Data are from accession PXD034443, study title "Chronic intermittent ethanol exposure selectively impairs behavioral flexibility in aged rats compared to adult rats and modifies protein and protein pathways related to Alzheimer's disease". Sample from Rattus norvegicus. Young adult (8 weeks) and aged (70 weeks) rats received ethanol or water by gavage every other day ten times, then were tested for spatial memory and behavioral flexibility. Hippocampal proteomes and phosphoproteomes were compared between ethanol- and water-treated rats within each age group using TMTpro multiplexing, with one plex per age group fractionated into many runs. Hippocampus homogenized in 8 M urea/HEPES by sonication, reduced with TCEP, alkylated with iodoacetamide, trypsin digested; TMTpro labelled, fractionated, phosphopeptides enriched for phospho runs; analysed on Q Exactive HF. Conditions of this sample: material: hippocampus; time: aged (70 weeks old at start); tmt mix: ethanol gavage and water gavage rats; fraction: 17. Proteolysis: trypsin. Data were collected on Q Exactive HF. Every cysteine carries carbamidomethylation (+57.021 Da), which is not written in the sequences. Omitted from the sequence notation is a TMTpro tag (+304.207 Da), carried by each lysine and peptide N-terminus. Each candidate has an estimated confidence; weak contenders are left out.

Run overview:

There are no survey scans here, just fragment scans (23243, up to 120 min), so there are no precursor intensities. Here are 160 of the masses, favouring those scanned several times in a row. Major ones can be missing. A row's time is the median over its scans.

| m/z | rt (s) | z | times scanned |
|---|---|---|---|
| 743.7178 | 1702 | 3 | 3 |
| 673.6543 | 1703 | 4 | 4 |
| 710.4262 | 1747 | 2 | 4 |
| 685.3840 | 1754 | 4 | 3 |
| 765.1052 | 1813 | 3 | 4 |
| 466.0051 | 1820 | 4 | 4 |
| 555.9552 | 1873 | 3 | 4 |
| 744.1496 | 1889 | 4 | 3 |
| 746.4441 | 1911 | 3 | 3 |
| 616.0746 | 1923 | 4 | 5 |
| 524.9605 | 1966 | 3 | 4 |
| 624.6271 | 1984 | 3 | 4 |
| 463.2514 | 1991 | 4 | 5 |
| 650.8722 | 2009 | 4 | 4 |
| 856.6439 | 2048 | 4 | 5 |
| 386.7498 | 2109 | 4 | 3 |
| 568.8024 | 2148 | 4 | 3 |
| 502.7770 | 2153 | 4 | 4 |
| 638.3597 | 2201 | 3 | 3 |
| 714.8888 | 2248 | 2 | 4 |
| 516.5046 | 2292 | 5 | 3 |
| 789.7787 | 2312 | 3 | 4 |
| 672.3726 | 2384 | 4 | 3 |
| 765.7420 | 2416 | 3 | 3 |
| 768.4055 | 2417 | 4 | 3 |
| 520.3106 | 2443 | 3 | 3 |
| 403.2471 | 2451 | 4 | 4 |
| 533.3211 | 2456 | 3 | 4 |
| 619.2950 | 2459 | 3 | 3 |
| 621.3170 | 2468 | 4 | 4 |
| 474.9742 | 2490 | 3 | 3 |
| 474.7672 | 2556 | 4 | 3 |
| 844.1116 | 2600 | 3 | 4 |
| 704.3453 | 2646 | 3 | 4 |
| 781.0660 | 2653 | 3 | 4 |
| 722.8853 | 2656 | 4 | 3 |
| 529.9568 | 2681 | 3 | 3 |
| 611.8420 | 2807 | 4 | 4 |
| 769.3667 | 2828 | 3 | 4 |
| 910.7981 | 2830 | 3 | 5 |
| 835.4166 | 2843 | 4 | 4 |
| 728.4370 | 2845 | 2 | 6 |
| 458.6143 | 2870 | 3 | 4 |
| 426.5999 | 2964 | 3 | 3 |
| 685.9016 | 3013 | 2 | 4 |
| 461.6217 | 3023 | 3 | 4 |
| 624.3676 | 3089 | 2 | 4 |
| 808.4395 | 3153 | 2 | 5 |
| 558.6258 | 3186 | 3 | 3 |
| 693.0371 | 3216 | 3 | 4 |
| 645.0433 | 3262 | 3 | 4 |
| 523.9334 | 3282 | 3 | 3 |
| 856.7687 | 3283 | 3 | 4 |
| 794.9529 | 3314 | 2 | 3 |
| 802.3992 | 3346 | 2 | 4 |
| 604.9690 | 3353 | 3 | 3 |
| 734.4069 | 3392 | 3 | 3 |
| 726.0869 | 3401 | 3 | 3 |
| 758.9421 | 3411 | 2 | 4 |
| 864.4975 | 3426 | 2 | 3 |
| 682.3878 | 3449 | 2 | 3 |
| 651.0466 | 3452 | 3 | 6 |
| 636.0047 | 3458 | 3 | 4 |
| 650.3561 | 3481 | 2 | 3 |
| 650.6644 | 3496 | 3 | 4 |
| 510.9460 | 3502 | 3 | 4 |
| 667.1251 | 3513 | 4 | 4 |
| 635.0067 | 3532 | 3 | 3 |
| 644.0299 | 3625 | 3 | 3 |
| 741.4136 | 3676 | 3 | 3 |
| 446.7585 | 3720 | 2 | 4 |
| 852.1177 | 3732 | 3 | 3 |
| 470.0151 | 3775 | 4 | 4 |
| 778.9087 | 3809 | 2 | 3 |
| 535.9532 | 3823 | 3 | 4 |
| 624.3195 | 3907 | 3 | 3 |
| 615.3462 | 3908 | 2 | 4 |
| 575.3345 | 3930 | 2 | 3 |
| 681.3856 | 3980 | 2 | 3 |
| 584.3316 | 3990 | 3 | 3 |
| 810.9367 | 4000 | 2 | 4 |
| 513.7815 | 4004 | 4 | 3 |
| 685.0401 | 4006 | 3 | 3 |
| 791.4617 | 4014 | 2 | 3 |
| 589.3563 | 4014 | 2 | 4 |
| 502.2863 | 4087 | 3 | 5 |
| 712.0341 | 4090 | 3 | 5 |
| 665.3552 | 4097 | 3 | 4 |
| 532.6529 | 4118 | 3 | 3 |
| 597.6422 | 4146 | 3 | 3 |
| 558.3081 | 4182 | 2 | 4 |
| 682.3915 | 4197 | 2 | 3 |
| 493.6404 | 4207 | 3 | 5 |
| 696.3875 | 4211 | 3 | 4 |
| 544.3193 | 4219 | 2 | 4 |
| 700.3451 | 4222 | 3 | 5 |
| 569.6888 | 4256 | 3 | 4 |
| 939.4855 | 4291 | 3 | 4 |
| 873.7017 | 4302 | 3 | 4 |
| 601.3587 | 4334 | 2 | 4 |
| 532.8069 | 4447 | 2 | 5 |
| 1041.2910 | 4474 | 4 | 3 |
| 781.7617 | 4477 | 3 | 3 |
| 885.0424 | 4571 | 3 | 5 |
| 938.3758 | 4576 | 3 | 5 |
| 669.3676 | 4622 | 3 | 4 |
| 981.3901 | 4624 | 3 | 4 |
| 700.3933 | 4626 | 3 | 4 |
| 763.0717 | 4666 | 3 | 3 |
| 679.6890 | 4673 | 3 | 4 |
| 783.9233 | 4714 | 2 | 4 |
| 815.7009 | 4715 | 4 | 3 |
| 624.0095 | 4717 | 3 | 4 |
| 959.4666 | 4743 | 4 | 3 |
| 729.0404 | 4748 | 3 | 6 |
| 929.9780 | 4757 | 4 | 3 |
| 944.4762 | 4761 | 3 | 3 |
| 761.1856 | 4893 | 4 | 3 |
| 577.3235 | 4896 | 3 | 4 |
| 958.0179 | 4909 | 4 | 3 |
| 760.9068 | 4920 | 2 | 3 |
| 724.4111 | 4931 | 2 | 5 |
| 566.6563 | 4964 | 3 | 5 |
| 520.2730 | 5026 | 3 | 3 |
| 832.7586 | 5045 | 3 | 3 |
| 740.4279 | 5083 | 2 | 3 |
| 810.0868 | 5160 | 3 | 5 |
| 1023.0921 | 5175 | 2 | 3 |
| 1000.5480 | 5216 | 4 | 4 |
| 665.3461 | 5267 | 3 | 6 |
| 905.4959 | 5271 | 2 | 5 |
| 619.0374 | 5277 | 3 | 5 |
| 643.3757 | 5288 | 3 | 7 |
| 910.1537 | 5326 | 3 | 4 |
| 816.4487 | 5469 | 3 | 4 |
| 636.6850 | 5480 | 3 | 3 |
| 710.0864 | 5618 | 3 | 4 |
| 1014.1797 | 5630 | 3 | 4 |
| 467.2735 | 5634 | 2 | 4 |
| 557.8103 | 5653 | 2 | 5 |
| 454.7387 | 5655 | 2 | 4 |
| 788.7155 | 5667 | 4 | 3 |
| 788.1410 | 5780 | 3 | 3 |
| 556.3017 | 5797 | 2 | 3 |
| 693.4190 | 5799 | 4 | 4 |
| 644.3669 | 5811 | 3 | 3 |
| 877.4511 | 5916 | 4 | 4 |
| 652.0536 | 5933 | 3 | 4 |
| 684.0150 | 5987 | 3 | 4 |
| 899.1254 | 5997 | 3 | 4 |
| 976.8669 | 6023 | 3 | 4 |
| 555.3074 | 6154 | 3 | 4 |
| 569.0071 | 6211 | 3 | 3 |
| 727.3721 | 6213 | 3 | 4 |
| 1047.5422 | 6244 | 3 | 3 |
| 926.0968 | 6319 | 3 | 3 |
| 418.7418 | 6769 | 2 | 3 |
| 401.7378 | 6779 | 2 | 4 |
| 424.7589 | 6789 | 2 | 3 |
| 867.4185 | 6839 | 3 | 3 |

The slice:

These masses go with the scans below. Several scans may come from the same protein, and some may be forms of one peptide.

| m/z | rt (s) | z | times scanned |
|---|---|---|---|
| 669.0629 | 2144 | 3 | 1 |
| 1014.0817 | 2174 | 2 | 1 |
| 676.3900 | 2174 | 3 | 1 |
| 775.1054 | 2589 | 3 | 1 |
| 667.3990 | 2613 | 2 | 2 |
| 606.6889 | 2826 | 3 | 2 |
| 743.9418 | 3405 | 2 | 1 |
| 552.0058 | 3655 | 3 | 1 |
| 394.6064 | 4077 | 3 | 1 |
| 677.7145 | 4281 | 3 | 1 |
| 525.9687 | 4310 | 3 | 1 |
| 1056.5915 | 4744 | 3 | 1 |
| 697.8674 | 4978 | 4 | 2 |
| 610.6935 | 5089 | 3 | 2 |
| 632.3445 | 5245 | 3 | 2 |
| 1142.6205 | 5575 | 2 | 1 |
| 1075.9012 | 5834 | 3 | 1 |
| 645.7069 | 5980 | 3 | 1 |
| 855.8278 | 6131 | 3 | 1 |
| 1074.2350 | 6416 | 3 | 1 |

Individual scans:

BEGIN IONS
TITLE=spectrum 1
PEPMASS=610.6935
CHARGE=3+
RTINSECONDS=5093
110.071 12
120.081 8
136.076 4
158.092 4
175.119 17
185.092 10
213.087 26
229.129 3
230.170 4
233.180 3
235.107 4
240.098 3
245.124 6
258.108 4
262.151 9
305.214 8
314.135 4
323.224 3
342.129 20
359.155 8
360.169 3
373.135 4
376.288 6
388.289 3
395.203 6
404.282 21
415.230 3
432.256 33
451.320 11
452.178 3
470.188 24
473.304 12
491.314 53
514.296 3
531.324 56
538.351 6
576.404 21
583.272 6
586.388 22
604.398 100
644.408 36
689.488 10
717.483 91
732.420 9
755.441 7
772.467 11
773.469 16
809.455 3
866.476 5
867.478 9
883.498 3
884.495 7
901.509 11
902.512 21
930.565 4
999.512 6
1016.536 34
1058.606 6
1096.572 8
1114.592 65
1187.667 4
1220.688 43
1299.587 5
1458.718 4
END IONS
Leading candidate: VSLLPDEQIVGISR, probability 99%
From: Synaptotagmin-12 (Syt12, P97610)
Assigned peaks: y1-NH3 (158.092), y1 (175.119), int(PD-CO) (185.092), int(PD) (213.087), int(EQ-H2O) (240.098), y2-NH3 (245.124), int(EQ) (258.108), y2 (262.151), tag ion (305.214), int(PDE) (342.129), int(DEQ) (373.135), a1 (376.288), b1 (404.282), y4-NH3 (415.230), y4 (432.256), int(PDEQ) (470.188), b2-H2O (473.304), b2 (491.314), y5-NH3 (514.296), y5 (531.324), a3 (576.404), int(PDEQI) (583.272), b3-H2O (586.388), b3 (604.398), y6 (644.408), a4 (689.488), b4 (717.483), y7-NH3 (755.441), y7 (772.467), y8-H2O (883.498), y8 (901.509), y9-NH3 (999.512), y9 (1016.536), b7 (1058.606), y10-NH3 (1096.572)

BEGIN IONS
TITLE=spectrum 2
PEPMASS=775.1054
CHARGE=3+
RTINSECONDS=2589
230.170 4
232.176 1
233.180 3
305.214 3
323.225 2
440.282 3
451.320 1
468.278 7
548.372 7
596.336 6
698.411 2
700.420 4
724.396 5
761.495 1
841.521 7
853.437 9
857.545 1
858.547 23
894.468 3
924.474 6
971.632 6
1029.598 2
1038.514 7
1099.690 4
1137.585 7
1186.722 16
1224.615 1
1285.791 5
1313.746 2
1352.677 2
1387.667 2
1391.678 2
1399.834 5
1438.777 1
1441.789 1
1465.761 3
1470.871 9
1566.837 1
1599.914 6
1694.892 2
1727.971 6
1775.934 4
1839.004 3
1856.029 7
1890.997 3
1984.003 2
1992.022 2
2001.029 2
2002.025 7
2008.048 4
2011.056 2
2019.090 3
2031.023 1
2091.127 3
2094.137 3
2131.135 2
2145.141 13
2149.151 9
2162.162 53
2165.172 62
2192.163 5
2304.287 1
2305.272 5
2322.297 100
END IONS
Leading candidate: YQQEANVSQLPGRPK, probability 99%
From: Protein TANC2 (Tanc2, F1LTE0)
Assigned peaks: tag ion (305.214), a1 (440.282), y1 (451.320), b1 (468.278), y2 (548.372), b2 (596.336), y10^2 (700.420), b3 (724.396), y4 (761.495), y5-NH3 (841.521), b4 (853.437), y5 (858.547), b5 (924.474), y6 (971.632), b6 (1038.514), y7 (1099.690), b7 (1137.585), y8 (1186.722), b8 (1224.615), y9 (1285.791), b9 (1352.677), y10 (1399.834), b10 (1465.761), y11 (1470.871), y12 (1599.914), y13 (1727.971), b13 (1775.934), y14-NH3 (1839.004), y14 (1856.029)

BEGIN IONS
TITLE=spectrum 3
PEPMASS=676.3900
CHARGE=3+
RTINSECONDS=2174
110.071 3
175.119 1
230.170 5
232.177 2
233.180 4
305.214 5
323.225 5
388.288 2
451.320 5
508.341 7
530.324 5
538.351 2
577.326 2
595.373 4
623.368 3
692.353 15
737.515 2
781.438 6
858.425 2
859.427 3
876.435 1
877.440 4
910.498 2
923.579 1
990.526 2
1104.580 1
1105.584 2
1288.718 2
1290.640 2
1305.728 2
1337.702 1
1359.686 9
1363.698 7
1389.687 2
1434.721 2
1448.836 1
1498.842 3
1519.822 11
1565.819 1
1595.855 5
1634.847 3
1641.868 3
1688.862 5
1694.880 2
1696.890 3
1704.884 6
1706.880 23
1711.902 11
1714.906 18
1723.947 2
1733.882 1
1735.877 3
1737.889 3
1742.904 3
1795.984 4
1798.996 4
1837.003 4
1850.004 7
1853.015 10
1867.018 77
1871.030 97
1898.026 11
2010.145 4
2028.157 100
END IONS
Leading candidate: no peptide assigned

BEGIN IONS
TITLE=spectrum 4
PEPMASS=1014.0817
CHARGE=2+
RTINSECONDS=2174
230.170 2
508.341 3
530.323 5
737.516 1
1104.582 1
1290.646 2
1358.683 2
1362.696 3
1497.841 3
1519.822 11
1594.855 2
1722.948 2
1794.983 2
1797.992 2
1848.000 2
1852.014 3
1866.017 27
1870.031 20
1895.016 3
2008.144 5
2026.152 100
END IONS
Leading candidate: KGESSVSVDGK and a sodium ion in place of a proton (+21.982 Da), position not fixed by the fragments, probability 40%
From: AP-3 complex subunit delta-1 (Ap3d1, F7F0K5), if the peptide is right
Assigned peaks: y2 (508.341), b1 (737.516), y8 (1104.582), y10 (1290.646), b9 (1519.822)

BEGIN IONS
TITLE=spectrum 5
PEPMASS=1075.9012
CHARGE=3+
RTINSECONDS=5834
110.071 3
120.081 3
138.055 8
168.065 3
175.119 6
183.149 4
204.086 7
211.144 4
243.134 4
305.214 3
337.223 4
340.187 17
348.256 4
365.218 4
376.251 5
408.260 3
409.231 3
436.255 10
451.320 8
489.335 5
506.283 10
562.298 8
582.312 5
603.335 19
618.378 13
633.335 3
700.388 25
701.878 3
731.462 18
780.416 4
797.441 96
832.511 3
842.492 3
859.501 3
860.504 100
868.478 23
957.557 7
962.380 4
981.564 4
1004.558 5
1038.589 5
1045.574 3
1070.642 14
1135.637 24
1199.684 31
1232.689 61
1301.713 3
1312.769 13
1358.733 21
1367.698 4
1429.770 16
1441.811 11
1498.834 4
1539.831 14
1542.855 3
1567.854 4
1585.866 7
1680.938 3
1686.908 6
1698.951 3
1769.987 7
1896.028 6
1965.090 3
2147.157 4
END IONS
Leading candidate: unknown

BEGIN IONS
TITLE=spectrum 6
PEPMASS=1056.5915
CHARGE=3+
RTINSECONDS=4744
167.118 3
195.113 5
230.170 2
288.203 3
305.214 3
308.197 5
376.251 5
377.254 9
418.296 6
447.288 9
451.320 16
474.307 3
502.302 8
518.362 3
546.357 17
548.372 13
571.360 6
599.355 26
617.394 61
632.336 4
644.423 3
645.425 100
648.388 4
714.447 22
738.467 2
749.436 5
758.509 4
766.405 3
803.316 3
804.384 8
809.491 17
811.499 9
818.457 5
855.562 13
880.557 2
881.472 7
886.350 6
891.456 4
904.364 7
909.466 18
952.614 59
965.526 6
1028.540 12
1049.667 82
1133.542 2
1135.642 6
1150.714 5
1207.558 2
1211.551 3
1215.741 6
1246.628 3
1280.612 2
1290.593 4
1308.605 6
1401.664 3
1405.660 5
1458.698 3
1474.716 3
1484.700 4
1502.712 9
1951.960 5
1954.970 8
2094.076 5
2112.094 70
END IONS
Leading candidate: AAVAPPPPPLPGSSNSGSETPPPLPPK, probability 99%
From: WAS/WASL-interacting protein family member 3 (Wipf3, Q9Z0G8)
Assigned peaks: int(PP-CO) (167.118), int(PP) (195.113), tag ion (305.214), int(PPL) (308.197), b1 (376.251), b2 (447.288), y1 (451.320), int(PPPPL) (502.302), a3 (518.362), b3 (546.357), y2 (548.372), int(PPPPPL) (599.355), b4 (617.394), y3 (645.425), b5 (714.447), y4 (758.509), b6 (811.499), y5 (855.562), y6 (952.614), y7 (1049.667), y8 (1150.714), b10 (1215.741)

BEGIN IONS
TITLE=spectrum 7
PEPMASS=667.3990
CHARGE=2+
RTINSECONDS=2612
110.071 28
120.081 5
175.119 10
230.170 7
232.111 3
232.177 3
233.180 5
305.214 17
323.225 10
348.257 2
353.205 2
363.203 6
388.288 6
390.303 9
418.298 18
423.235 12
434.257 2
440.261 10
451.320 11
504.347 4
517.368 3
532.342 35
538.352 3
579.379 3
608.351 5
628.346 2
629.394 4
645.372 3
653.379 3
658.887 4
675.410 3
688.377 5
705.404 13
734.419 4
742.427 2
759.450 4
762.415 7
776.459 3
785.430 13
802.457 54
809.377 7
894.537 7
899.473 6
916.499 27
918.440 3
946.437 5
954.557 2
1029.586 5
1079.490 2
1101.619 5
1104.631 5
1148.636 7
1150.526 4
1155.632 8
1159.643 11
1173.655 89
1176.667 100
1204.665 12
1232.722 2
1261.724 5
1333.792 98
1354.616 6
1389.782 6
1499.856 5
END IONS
Leading candidate: LNPPPAPPAR, probability 99%
From: WAS/WASL-interacting protein family member 3 (Wipf3, Q9Z0G8)
Assigned peaks: y1 (175.119), tag ion (305.214), y7^2 (353.205), int(PPPA) (363.203), a1 (390.303), b1 (418.298), y4-NH3 (423.235), y4 (440.261), a2 (504.347), b2 (532.342), y6 (608.351), b3 (629.394), parent-NH3^2 (658.887), y7-NH3 (688.377), y7 (705.404), y8-NH3 (785.430), y8 (802.457), b6 (894.537), y9-NH3 (899.473), y9 (916.499), parent (1333.792)

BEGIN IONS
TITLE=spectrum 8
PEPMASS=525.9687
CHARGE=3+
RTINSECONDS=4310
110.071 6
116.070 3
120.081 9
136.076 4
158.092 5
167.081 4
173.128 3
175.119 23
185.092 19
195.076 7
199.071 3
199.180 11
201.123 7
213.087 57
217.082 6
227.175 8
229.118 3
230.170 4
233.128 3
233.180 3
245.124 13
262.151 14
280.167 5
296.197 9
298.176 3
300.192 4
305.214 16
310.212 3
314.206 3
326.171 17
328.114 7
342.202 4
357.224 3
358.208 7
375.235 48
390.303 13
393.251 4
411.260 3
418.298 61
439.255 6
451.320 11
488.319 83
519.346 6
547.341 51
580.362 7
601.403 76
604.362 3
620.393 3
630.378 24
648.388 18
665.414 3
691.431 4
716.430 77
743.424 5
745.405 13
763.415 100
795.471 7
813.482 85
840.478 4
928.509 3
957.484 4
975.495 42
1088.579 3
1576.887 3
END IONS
Leading candidate: LETDPDIIISR, probability 99%
From: Phosphopantothenate--cysteine ligase (Ppcs, D4A6X7)
Assigned peaks: y1-NH3 (158.092), int(IS-CO) (173.128), y1 (175.119), int(DP-CO) (185.092), int(TD-H2O) (199.071), int(II-CO) (199.180), int(IS) (201.123), int(DP) (213.087), int(TD) (217.082), int(II) (227.175), int(DI) (229.118), y2-NH3 (245.124), y2 (262.151), int(IIS-H2O) (296.197), tag ion (305.214), int(IIS) (314.206), int(PDI) (326.171), int(DPD) (328.114), int(DII) (342.202), y3-H2O (357.224), y3-NH3 (358.208), y3 (375.235), a1 (390.303), b1 (418.298), int(PDII) (439.255), y4 (488.319), a2 (519.346), b2 (547.341), y5 (601.403), a3 (620.393), b3-H2O (630.378), b3 (648.388), y6 (716.430), b4-H2O (745.405), b4 (763.415), y7-H2O (795.471), y7 (813.482), y8 (928.509), b6-H2O (957.484), b6 (975.495), b7 (1088.579)

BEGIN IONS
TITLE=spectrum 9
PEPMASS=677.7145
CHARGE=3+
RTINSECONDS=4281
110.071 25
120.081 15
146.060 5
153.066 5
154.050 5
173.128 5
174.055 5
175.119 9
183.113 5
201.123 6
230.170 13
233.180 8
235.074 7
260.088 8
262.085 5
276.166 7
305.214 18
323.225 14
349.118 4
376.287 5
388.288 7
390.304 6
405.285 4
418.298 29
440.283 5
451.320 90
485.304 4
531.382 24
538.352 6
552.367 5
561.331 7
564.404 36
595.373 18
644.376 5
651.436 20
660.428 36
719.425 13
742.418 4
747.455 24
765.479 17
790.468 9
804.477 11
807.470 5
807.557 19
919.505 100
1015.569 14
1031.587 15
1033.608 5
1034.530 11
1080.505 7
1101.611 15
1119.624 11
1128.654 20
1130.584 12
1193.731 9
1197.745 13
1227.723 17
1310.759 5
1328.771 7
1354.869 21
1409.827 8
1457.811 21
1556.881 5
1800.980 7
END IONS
Leading candidate: LLESGDLSM(ox)NSIK, probability 99%
From: AP-3 complex subunit delta-1 (Ap3d1, F7F0K5)
Assigned peaks: int(LS-CO) (173.128), int(LS-H2O) (183.113), int(LS) (201.123), int(SM(ox)) (235.074), int(SGD) (260.088), int(M(ox)N) (262.085), tag ion (305.214), int(SM(ox)N) (349.118), a1 (390.304), b1 (418.298), y1 (451.320), b2 (531.382), y2 (564.404), y3 (651.436), b3 (660.428), b4 (747.455), y4 (765.479), b5 (804.477), b6 (919.505), b8-H2O (1101.611), b8 (1119.624)

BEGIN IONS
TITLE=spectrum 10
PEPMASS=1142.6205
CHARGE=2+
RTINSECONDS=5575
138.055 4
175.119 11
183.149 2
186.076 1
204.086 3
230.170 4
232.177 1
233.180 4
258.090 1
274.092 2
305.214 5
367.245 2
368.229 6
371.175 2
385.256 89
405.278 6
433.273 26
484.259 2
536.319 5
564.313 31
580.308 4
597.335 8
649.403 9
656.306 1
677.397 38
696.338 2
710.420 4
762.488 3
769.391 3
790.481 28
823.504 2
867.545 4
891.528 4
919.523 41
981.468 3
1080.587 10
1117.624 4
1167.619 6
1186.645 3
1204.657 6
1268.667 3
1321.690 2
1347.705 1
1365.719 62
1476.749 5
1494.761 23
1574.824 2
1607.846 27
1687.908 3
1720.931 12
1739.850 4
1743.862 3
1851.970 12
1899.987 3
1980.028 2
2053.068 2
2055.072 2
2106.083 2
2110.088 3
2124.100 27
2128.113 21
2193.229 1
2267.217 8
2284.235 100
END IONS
Leading candidate: QMIIEPTSPCLLPDPLR, probability 99%
From: Mitochondrial import inner membrane translocase subunit TIM50 (Timm50, A6J9H7)
Assigned peaks: y1 (175.119), int(PC) (258.090), tag ion (305.214), y3-H2O (367.245), y3-NH3 (368.229), int(PCL) (371.175), y3 (385.256), a1 (405.278), b1 (433.273), int(PCLL) (484.259), a2 (536.319), b2 (564.313), y5-NH3 (580.308), y5 (597.335), a3 (649.403), int(PTSPCL) (656.306), b3 (677.397), int(PCLLPD) (696.338), y6 (710.420), a4 (762.488), b4 (790.481), y7 (823.504), a5 (891.528), b5 (919.523), y9 (1080.587), b7 (1117.624), y10 (1167.619), b8-H2O (1186.645), b8 (1204.657), y11 (1268.667), y12-H2O (1347.705), y12 (1365.719), y13-H2O (1476.749), y13 (1494.761), b11 (1574.824), y14 (1607.846), b12 (1687.908), y15 (1720.931), y16 (1851.970), b14 (1899.987), b15-NH3 (1980.028), parent (2284.235)

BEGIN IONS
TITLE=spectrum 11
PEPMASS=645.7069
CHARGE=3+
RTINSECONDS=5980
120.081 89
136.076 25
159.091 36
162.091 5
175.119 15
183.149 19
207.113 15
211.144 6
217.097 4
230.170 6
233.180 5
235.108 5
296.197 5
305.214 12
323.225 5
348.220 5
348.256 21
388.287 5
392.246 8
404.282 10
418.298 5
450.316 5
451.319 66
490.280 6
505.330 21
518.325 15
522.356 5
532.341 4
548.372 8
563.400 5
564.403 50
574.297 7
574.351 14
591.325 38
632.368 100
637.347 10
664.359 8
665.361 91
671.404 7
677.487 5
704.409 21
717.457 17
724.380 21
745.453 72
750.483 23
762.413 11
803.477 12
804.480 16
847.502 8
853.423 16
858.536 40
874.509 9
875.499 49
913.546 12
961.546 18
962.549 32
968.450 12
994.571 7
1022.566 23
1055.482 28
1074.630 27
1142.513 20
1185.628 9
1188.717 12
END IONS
Leading candidate: SICPLFYWLK, probability 99%
From: Leucine-rich repeat transmembrane neuronal protein 4 (Lrrtm4, B4F7C5)
Assigned peaks: imm F (120.081), imm Y (136.076), imm W (159.091), tag ion (305.214), b1 (392.246), y1 (451.319), b2 (505.330), y2 (564.403), b3 (665.361), y3 (750.483), b4 (762.413), a5 (847.502), b5 (875.499), y4 (913.546), a6 (994.571), b6 (1022.566), b7 (1185.628)

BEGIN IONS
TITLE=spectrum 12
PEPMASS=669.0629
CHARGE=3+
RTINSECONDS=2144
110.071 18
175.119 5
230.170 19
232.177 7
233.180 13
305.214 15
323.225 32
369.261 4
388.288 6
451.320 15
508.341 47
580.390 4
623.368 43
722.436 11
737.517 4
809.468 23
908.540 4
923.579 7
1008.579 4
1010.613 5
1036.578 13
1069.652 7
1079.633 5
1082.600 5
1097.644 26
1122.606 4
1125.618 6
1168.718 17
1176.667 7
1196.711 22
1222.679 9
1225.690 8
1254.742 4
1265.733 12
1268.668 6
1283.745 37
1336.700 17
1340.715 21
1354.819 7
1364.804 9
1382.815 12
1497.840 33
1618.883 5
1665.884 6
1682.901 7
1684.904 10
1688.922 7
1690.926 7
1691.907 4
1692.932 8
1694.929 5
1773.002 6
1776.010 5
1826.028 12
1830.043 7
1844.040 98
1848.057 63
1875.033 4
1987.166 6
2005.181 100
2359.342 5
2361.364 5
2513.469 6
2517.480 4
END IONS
Leading candidate: KGESSVSVDGK, probability 99%
From: AP-3 complex subunit delta-1 (Ap3d1, F7F0K5)
Assigned peaks: tag ion (305.214), b1^2 (369.261), y1 (451.320), y2 (508.341), y3 (623.368), y4 (722.436), b1 (737.517), y5 (809.468), y6 (908.540), b3 (923.579), b4 (1010.613), a5 (1069.652), b5-H2O (1079.633), y8 (1082.600), b5 (1097.644), a6 (1168.718), b6 (1196.711), b7-H2O (1265.733), y10 (1268.668), b7 (1283.745), a8 (1354.819), b8-H2O (1364.804), b8 (1382.815), b9 (1497.840), parent (2005.181)

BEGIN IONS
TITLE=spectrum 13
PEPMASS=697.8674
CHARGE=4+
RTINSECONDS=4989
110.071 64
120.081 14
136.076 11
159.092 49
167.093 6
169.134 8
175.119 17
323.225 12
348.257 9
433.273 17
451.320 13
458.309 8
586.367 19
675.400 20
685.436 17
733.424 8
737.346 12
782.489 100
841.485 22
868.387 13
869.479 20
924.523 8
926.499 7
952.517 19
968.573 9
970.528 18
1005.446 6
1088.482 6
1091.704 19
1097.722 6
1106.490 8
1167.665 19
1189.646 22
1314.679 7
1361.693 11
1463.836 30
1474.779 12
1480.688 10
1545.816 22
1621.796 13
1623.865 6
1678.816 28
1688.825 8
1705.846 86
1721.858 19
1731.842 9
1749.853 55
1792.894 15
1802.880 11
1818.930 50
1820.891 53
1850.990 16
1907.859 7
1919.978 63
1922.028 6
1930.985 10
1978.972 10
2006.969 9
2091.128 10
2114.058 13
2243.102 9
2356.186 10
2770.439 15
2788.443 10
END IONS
Leading candidate: QIEGHTICALGDGAAWPVQGLIR, carrying a sodium ion in place of a proton (+21.982 Da) at an undetermined site, probability 90%
From: NADH dehydrogenase [ubiquinone] flavoprotein 1, mitochondrial (Ndufv1, A0A8I6ALF5)
Assigned peaks: imm H (110.071), imm W (159.092), y1 (175.119), b1 (433.273), y4 (458.309), y5 (586.367), b3 (675.400), y6 (685.436), y7 (782.489), a5 (841.485), b5 (869.479), b6-H2O (952.517), y8 (968.573), b6 (970.528), y11 (1167.665), b9 (1314.679), y13 (1361.693), y14 (1474.779), y15 (1545.816), b12 (1621.796), b13 (1678.816), y16-NH3 (1688.825), y16 (1705.846), a14 (1721.858), b14-H2O (1731.842), b14 (1749.853), a15 (1792.894), b15-H2O (1802.880), y17 (1818.930), b15 (1820.891), y18 (1919.978), a16 (1978.972), b16 (2006.969), y20 (2114.058), y21 (2243.102), y22 (2356.186), parent (2788.443)

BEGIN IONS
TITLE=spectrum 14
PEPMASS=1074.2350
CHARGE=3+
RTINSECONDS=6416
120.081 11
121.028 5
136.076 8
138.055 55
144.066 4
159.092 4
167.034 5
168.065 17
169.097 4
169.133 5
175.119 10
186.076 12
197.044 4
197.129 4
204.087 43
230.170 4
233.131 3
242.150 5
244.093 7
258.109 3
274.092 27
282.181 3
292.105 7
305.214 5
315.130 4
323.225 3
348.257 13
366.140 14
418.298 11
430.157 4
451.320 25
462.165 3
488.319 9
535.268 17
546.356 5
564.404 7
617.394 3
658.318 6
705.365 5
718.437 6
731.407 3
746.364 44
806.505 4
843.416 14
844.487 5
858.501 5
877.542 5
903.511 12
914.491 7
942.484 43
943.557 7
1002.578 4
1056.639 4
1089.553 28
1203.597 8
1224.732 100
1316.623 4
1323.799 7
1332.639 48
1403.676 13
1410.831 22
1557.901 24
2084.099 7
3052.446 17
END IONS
Leading candidate: DDPNPVFNEAM(ox)IFSVPAIVLQDLSLR, probability 99%
From: Synaptotagmin-12 (Syt12, P97610)
Assigned peaks: imm F (120.081), int(PA) (169.097), int(PV-CO) (169.133), y1 (175.119), int(PV) (197.129), int(LQ) (242.150), int(NE) (244.093), int(PAI) (282.181), tag ion (305.214), int(NEA) (315.130), int(NEAM(ox)) (462.165), y4 (488.319), b2 (535.268), int(PVFNEA) (658.318), y6 (731.407), b4 (746.364), b5 (843.416), y7 (844.487), a6 (914.491), b6 (942.484), y8 (943.557), y9 (1056.639), b7 (1089.553), b8 (1203.597), y11 (1224.732), y12 (1323.799), b9 (1332.639), b10 (1403.676), y13 (1410.831), y14 (1557.901)

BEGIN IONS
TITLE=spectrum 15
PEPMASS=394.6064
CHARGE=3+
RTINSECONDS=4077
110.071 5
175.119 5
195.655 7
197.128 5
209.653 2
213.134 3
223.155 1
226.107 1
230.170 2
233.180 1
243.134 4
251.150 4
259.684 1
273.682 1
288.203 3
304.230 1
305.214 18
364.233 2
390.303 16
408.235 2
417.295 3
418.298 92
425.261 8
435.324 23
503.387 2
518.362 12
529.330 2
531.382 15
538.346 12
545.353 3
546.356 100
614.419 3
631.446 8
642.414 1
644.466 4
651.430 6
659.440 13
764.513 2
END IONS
Leading candidate: LIILHLR, probability 99%
From: Leucine-rich repeat transmembrane neuronal protein 4 (Lrrtm4, B4F7C5)
Assigned peaks: imm H (110.071), y1 (175.119), y3^2 (213.134), int(LH-CO) (223.155), int(LH) (251.150), y2 (288.203), tag ion (305.214), int(ILH) (364.233), a1 (390.303), y3-NH3 (408.235), b1 (418.298), y3 (425.261), a2 (503.387), b2 (531.382), y4 (538.346), b3 (644.466), y5 (651.430), y6 (764.513)

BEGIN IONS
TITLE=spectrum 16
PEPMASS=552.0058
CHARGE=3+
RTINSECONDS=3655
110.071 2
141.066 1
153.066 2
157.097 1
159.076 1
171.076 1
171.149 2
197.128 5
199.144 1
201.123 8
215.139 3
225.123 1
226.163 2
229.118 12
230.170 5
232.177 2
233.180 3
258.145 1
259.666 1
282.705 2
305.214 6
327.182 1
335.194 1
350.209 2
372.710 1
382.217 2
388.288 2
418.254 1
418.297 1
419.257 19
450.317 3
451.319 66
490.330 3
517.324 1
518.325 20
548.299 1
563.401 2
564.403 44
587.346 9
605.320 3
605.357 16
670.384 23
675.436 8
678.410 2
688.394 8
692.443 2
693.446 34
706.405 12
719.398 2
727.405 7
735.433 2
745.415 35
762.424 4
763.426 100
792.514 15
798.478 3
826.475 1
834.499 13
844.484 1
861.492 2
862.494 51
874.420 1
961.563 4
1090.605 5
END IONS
Leading candidate: NVSTGVVELK, probability 99%
From: Synaptotagmin-12 (Syt12, P97610)
Assigned peaks: int(TG-H2O) (141.066), int(GV) (157.097), int(TG) (159.076), int(VV-CO) (171.149), int(VV) (199.144), int(VE-CO) (201.123), y1^2 (226.163), int(VE) (229.118), int(TGV) (258.145), y2^2 (282.705), tag ion (305.214), b1 (419.257), y1 (451.319), a2 (490.330), b2 (518.325), y2 (564.403), b3-H2O (587.346), b3 (605.357), y3-H2O (675.436), a4 (678.410), b4-H2O (688.394), y3 (693.446), b4 (706.405), a5 (735.433), b5-H2O (745.415), b5 (763.426), y4 (792.514), a6 (834.499), b6-H2O (844.484), b6 (862.494), b7 (961.563), b8 (1090.605)

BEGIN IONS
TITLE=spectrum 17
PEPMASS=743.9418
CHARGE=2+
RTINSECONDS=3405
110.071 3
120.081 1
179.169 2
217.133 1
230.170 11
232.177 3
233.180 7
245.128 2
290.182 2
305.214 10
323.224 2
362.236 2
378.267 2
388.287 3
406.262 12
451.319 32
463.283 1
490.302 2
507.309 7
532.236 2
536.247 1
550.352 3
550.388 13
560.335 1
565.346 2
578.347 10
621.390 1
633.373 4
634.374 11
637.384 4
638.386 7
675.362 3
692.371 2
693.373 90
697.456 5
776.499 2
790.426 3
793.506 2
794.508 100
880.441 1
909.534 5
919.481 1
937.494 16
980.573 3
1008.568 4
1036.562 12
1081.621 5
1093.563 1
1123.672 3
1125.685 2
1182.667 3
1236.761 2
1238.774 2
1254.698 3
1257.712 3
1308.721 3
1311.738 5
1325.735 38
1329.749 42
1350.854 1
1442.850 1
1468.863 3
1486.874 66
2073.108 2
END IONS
Leading candidate: TTADPFVK, probability 99%
From: Synaptotagmin-12 (Syt12, P97610)
Assigned peaks: imm F (120.081), int(PF-CO) (217.133), int(PF) (245.128), tag ion (305.214), a1 (378.267), b1 (406.262), y1 (451.319), b2 (507.309), a3 (550.352), y2 (550.388), b3-H2O (560.335), b3 (578.347), b4-H2O (675.362), b4 (693.373), y3 (697.456), y4-H2O (776.499), b5 (790.426), y4 (794.508), y5 (909.534), b6-H2O (919.481), b6 (937.494), y6 (980.573), a7 (1008.568), b7 (1036.562), y7 (1081.621), parent (1486.874)

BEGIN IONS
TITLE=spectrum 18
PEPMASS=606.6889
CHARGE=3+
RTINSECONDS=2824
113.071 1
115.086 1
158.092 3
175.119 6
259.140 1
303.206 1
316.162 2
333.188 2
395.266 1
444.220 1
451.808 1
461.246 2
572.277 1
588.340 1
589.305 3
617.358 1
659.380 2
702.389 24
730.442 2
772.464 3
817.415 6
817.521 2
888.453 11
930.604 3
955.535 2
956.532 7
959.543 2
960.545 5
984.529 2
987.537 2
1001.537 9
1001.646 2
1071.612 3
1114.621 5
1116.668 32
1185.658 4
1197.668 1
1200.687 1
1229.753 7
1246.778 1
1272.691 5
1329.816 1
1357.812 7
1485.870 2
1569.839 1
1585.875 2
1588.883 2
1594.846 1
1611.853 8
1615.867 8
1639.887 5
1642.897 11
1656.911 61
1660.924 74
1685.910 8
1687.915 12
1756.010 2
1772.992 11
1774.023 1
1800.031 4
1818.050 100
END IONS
Leading candidate: GR(me2)SALLADIQQGTR, probability 85%
From: WAS/WASL-interacting protein family member 3 (Wipf3, Q9Z0G8)
Assigned peaks: y1-NH3 (158.092), y1 (175.119), y2-NH3 (259.140), y3-NH3 (316.162), y3 (333.188), y4-NH3 (444.220), y4 (461.246), y5-NH3 (572.277), y5 (589.305), y6 (702.389), y7 (817.415), b5 (817.521), y8 (888.453), b6 (930.604), y9 (1001.537), b7 (1001.646), y10 (1114.621), b8 (1116.668), y11 (1185.658), b9 (1229.753), y12 (1272.691), a10 (1329.816), b10 (1357.812), b11 (1485.870), parent (1818.050)

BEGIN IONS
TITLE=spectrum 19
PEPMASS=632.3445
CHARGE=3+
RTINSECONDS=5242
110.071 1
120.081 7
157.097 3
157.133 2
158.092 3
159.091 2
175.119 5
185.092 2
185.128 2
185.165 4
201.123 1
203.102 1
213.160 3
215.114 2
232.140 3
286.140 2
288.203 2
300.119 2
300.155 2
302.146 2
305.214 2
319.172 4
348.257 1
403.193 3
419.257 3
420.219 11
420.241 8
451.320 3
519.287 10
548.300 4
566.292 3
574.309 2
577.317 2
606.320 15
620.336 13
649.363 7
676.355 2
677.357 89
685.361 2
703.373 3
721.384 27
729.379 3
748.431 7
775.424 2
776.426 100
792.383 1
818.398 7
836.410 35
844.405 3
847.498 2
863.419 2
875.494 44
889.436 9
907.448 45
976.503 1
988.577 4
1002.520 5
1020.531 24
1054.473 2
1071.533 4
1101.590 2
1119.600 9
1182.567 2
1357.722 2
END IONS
Leading candidate: DWAVVLADTTVTSGR, probability 99%
From: SPRY domain-containing protein 4 (Spryd4, Q4FZT8)
Assigned peaks: int(LA-CO) (157.133), y1-NH3 (158.092), imm W (159.091), y1 (175.119), int(TT-H2O) (185.092), int(LA) (185.128), int(VL-CO) (185.165), int(TV) (201.123), int(TT) (203.102), int(VL) (213.160), y2-NH3 (215.114), y2 (232.140), int(LAD) (300.155), y3-NH3 (302.146), tag ion (305.214), y3 (319.172), y4-NH3 (403.193), y4 (420.219), b1 (420.241), y5 (519.287), b2 (606.320), y6 (620.336), a3 (649.363), b3 (677.357), y7-H2O (703.373), y7 (721.384), a4 (748.431), b4 (776.426), y8-H2O (818.398), y8 (836.410), a5 (847.498), b5 (875.494), y9-H2O (889.436), y9 (907.448), b6 (988.577), y10-H2O (1002.520), y10 (1020.531), y11-H2O (1101.590), y11 (1119.600)

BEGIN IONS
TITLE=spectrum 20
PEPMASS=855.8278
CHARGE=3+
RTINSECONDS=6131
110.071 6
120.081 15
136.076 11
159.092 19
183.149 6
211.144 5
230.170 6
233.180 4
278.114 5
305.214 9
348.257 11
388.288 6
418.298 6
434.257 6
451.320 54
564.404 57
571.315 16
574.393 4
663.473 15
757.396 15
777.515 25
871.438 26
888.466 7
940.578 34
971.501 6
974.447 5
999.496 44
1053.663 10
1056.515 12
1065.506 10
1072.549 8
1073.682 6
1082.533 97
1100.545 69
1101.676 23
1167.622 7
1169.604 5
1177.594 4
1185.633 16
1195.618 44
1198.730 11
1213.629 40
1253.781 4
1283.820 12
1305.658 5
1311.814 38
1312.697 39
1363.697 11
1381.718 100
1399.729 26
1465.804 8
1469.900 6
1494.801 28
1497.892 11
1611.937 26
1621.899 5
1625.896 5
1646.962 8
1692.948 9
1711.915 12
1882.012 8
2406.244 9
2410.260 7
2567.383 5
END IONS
Leading candidate: EHWNQTIVSLIYNVLK, probability 99%
From: Serine/threonine-protein phosphatase 2A 56 kDa regulatory subunit beta isoform (Ppp2r5b, Q80W83)
Assigned peaks: imm H (110.071), imm Y (136.076), imm W (159.092), int(YN) (278.114), tag ion (305.214), b1 (434.257), y1 (451.320), y2 (564.404), b2 (571.315), y3 (663.473), b3 (757.396), y4 (777.515), b4 (871.438), y5 (940.578), a5 (971.501), b5 (999.496), y6 (1053.663), a6 (1072.549), b6-H2O (1082.533), b6 (1100.545), a7 (1185.633), b7-H2O (1195.618), b7 (1213.629), y8 (1253.781), b8 (1312.697), b9-H2O (1381.718), b9 (1399.729), b10-H2O (1494.801), b11 (1625.896)

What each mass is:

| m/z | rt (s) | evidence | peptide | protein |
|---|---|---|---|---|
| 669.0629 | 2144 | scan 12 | KGESSVSVDGK | Ap3d1 |
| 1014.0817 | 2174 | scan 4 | KGESSVSVDGK with a sodium ion in place of a proton (+21.982 Da); the site is not settled (only a guess) | Ap3d1, if the peptide is right |
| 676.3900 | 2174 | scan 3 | unlabelled | - |
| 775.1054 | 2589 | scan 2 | YQQEANVSQLPGRPK | Tanc2 |
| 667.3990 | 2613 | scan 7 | LNPPPAPPAR | Wipf3 |
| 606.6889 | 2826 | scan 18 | GR(me2)SALLADIQQGTR | Wipf3 |
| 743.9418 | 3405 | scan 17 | TTADPFVK | Syt12 |
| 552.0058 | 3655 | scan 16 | NVSTGVVELK | Syt12 |
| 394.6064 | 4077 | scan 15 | LIILHLR | Lrrtm4 |
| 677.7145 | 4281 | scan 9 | LLESGDLSM(ox)NSIK | Ap3d1 |
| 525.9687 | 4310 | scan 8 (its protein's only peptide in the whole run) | LETDPDIIISR | Ppcs (rests on one peptide) |
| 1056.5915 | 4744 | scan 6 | AAVAPPPPPLPGSSNSGSETPPPLPPK | Wipf3 |
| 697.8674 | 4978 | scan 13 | QIEGHTICALGDGAAWPVQGLIR with a sodium ion in place of a proton (+21.982 Da); the site is not settled | Ndufv1 |
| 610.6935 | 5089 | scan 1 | VSLLPDEQIVGISR | Syt12 |
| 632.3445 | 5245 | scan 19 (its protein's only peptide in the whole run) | DWAVVLADTTVTSGR | Spryd4 (rests on one peptide) |
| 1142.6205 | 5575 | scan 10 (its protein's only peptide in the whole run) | QMIIEPTSPCLLPDPLR | Timm50 (rests on one peptide) |
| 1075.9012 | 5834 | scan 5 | unlabelled | - |
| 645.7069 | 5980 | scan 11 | SICPLFYWLK | Lrrtm4 |
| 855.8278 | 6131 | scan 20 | EHWNQTIVSLIYNVLK | Ppp2r5b |
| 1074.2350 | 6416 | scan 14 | DDPNPVFNEAM(ox)IFSVPAIVLQDLSLR | Syt12 |

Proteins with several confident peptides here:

- Scans 1, 14, 16 and 17: 4 peptides of Synaptotagmin-12 (Syt12, P97610). These scans cover residues 194-207, 248-257, 317-324 and 344-369 of its 421 residues.
- Scans 6, 7 and 18: 3 peptides of WAS/WASL-interacting protein family member 3 (Wipf3, Q9Z0G8). These scans cover residues 45-58, 321-347 and 384-393 of its 485 residues.
- Scans 9 and 12: 2 peptides of AP-3 complex subunit delta-1 (Ap3d1, F7F0K5). These scans cover residues 1112-1124 and 1173-1183 of its 1204 residues. Scan 4 may belong here too.
- Scans 11 and 15: 2 peptides of Leucine-rich repeat transmembrane neuronal protein 4 (Lrrtm4, B4F7C5). These scans cover residues 159-165 and 318-327 of its 590 residues.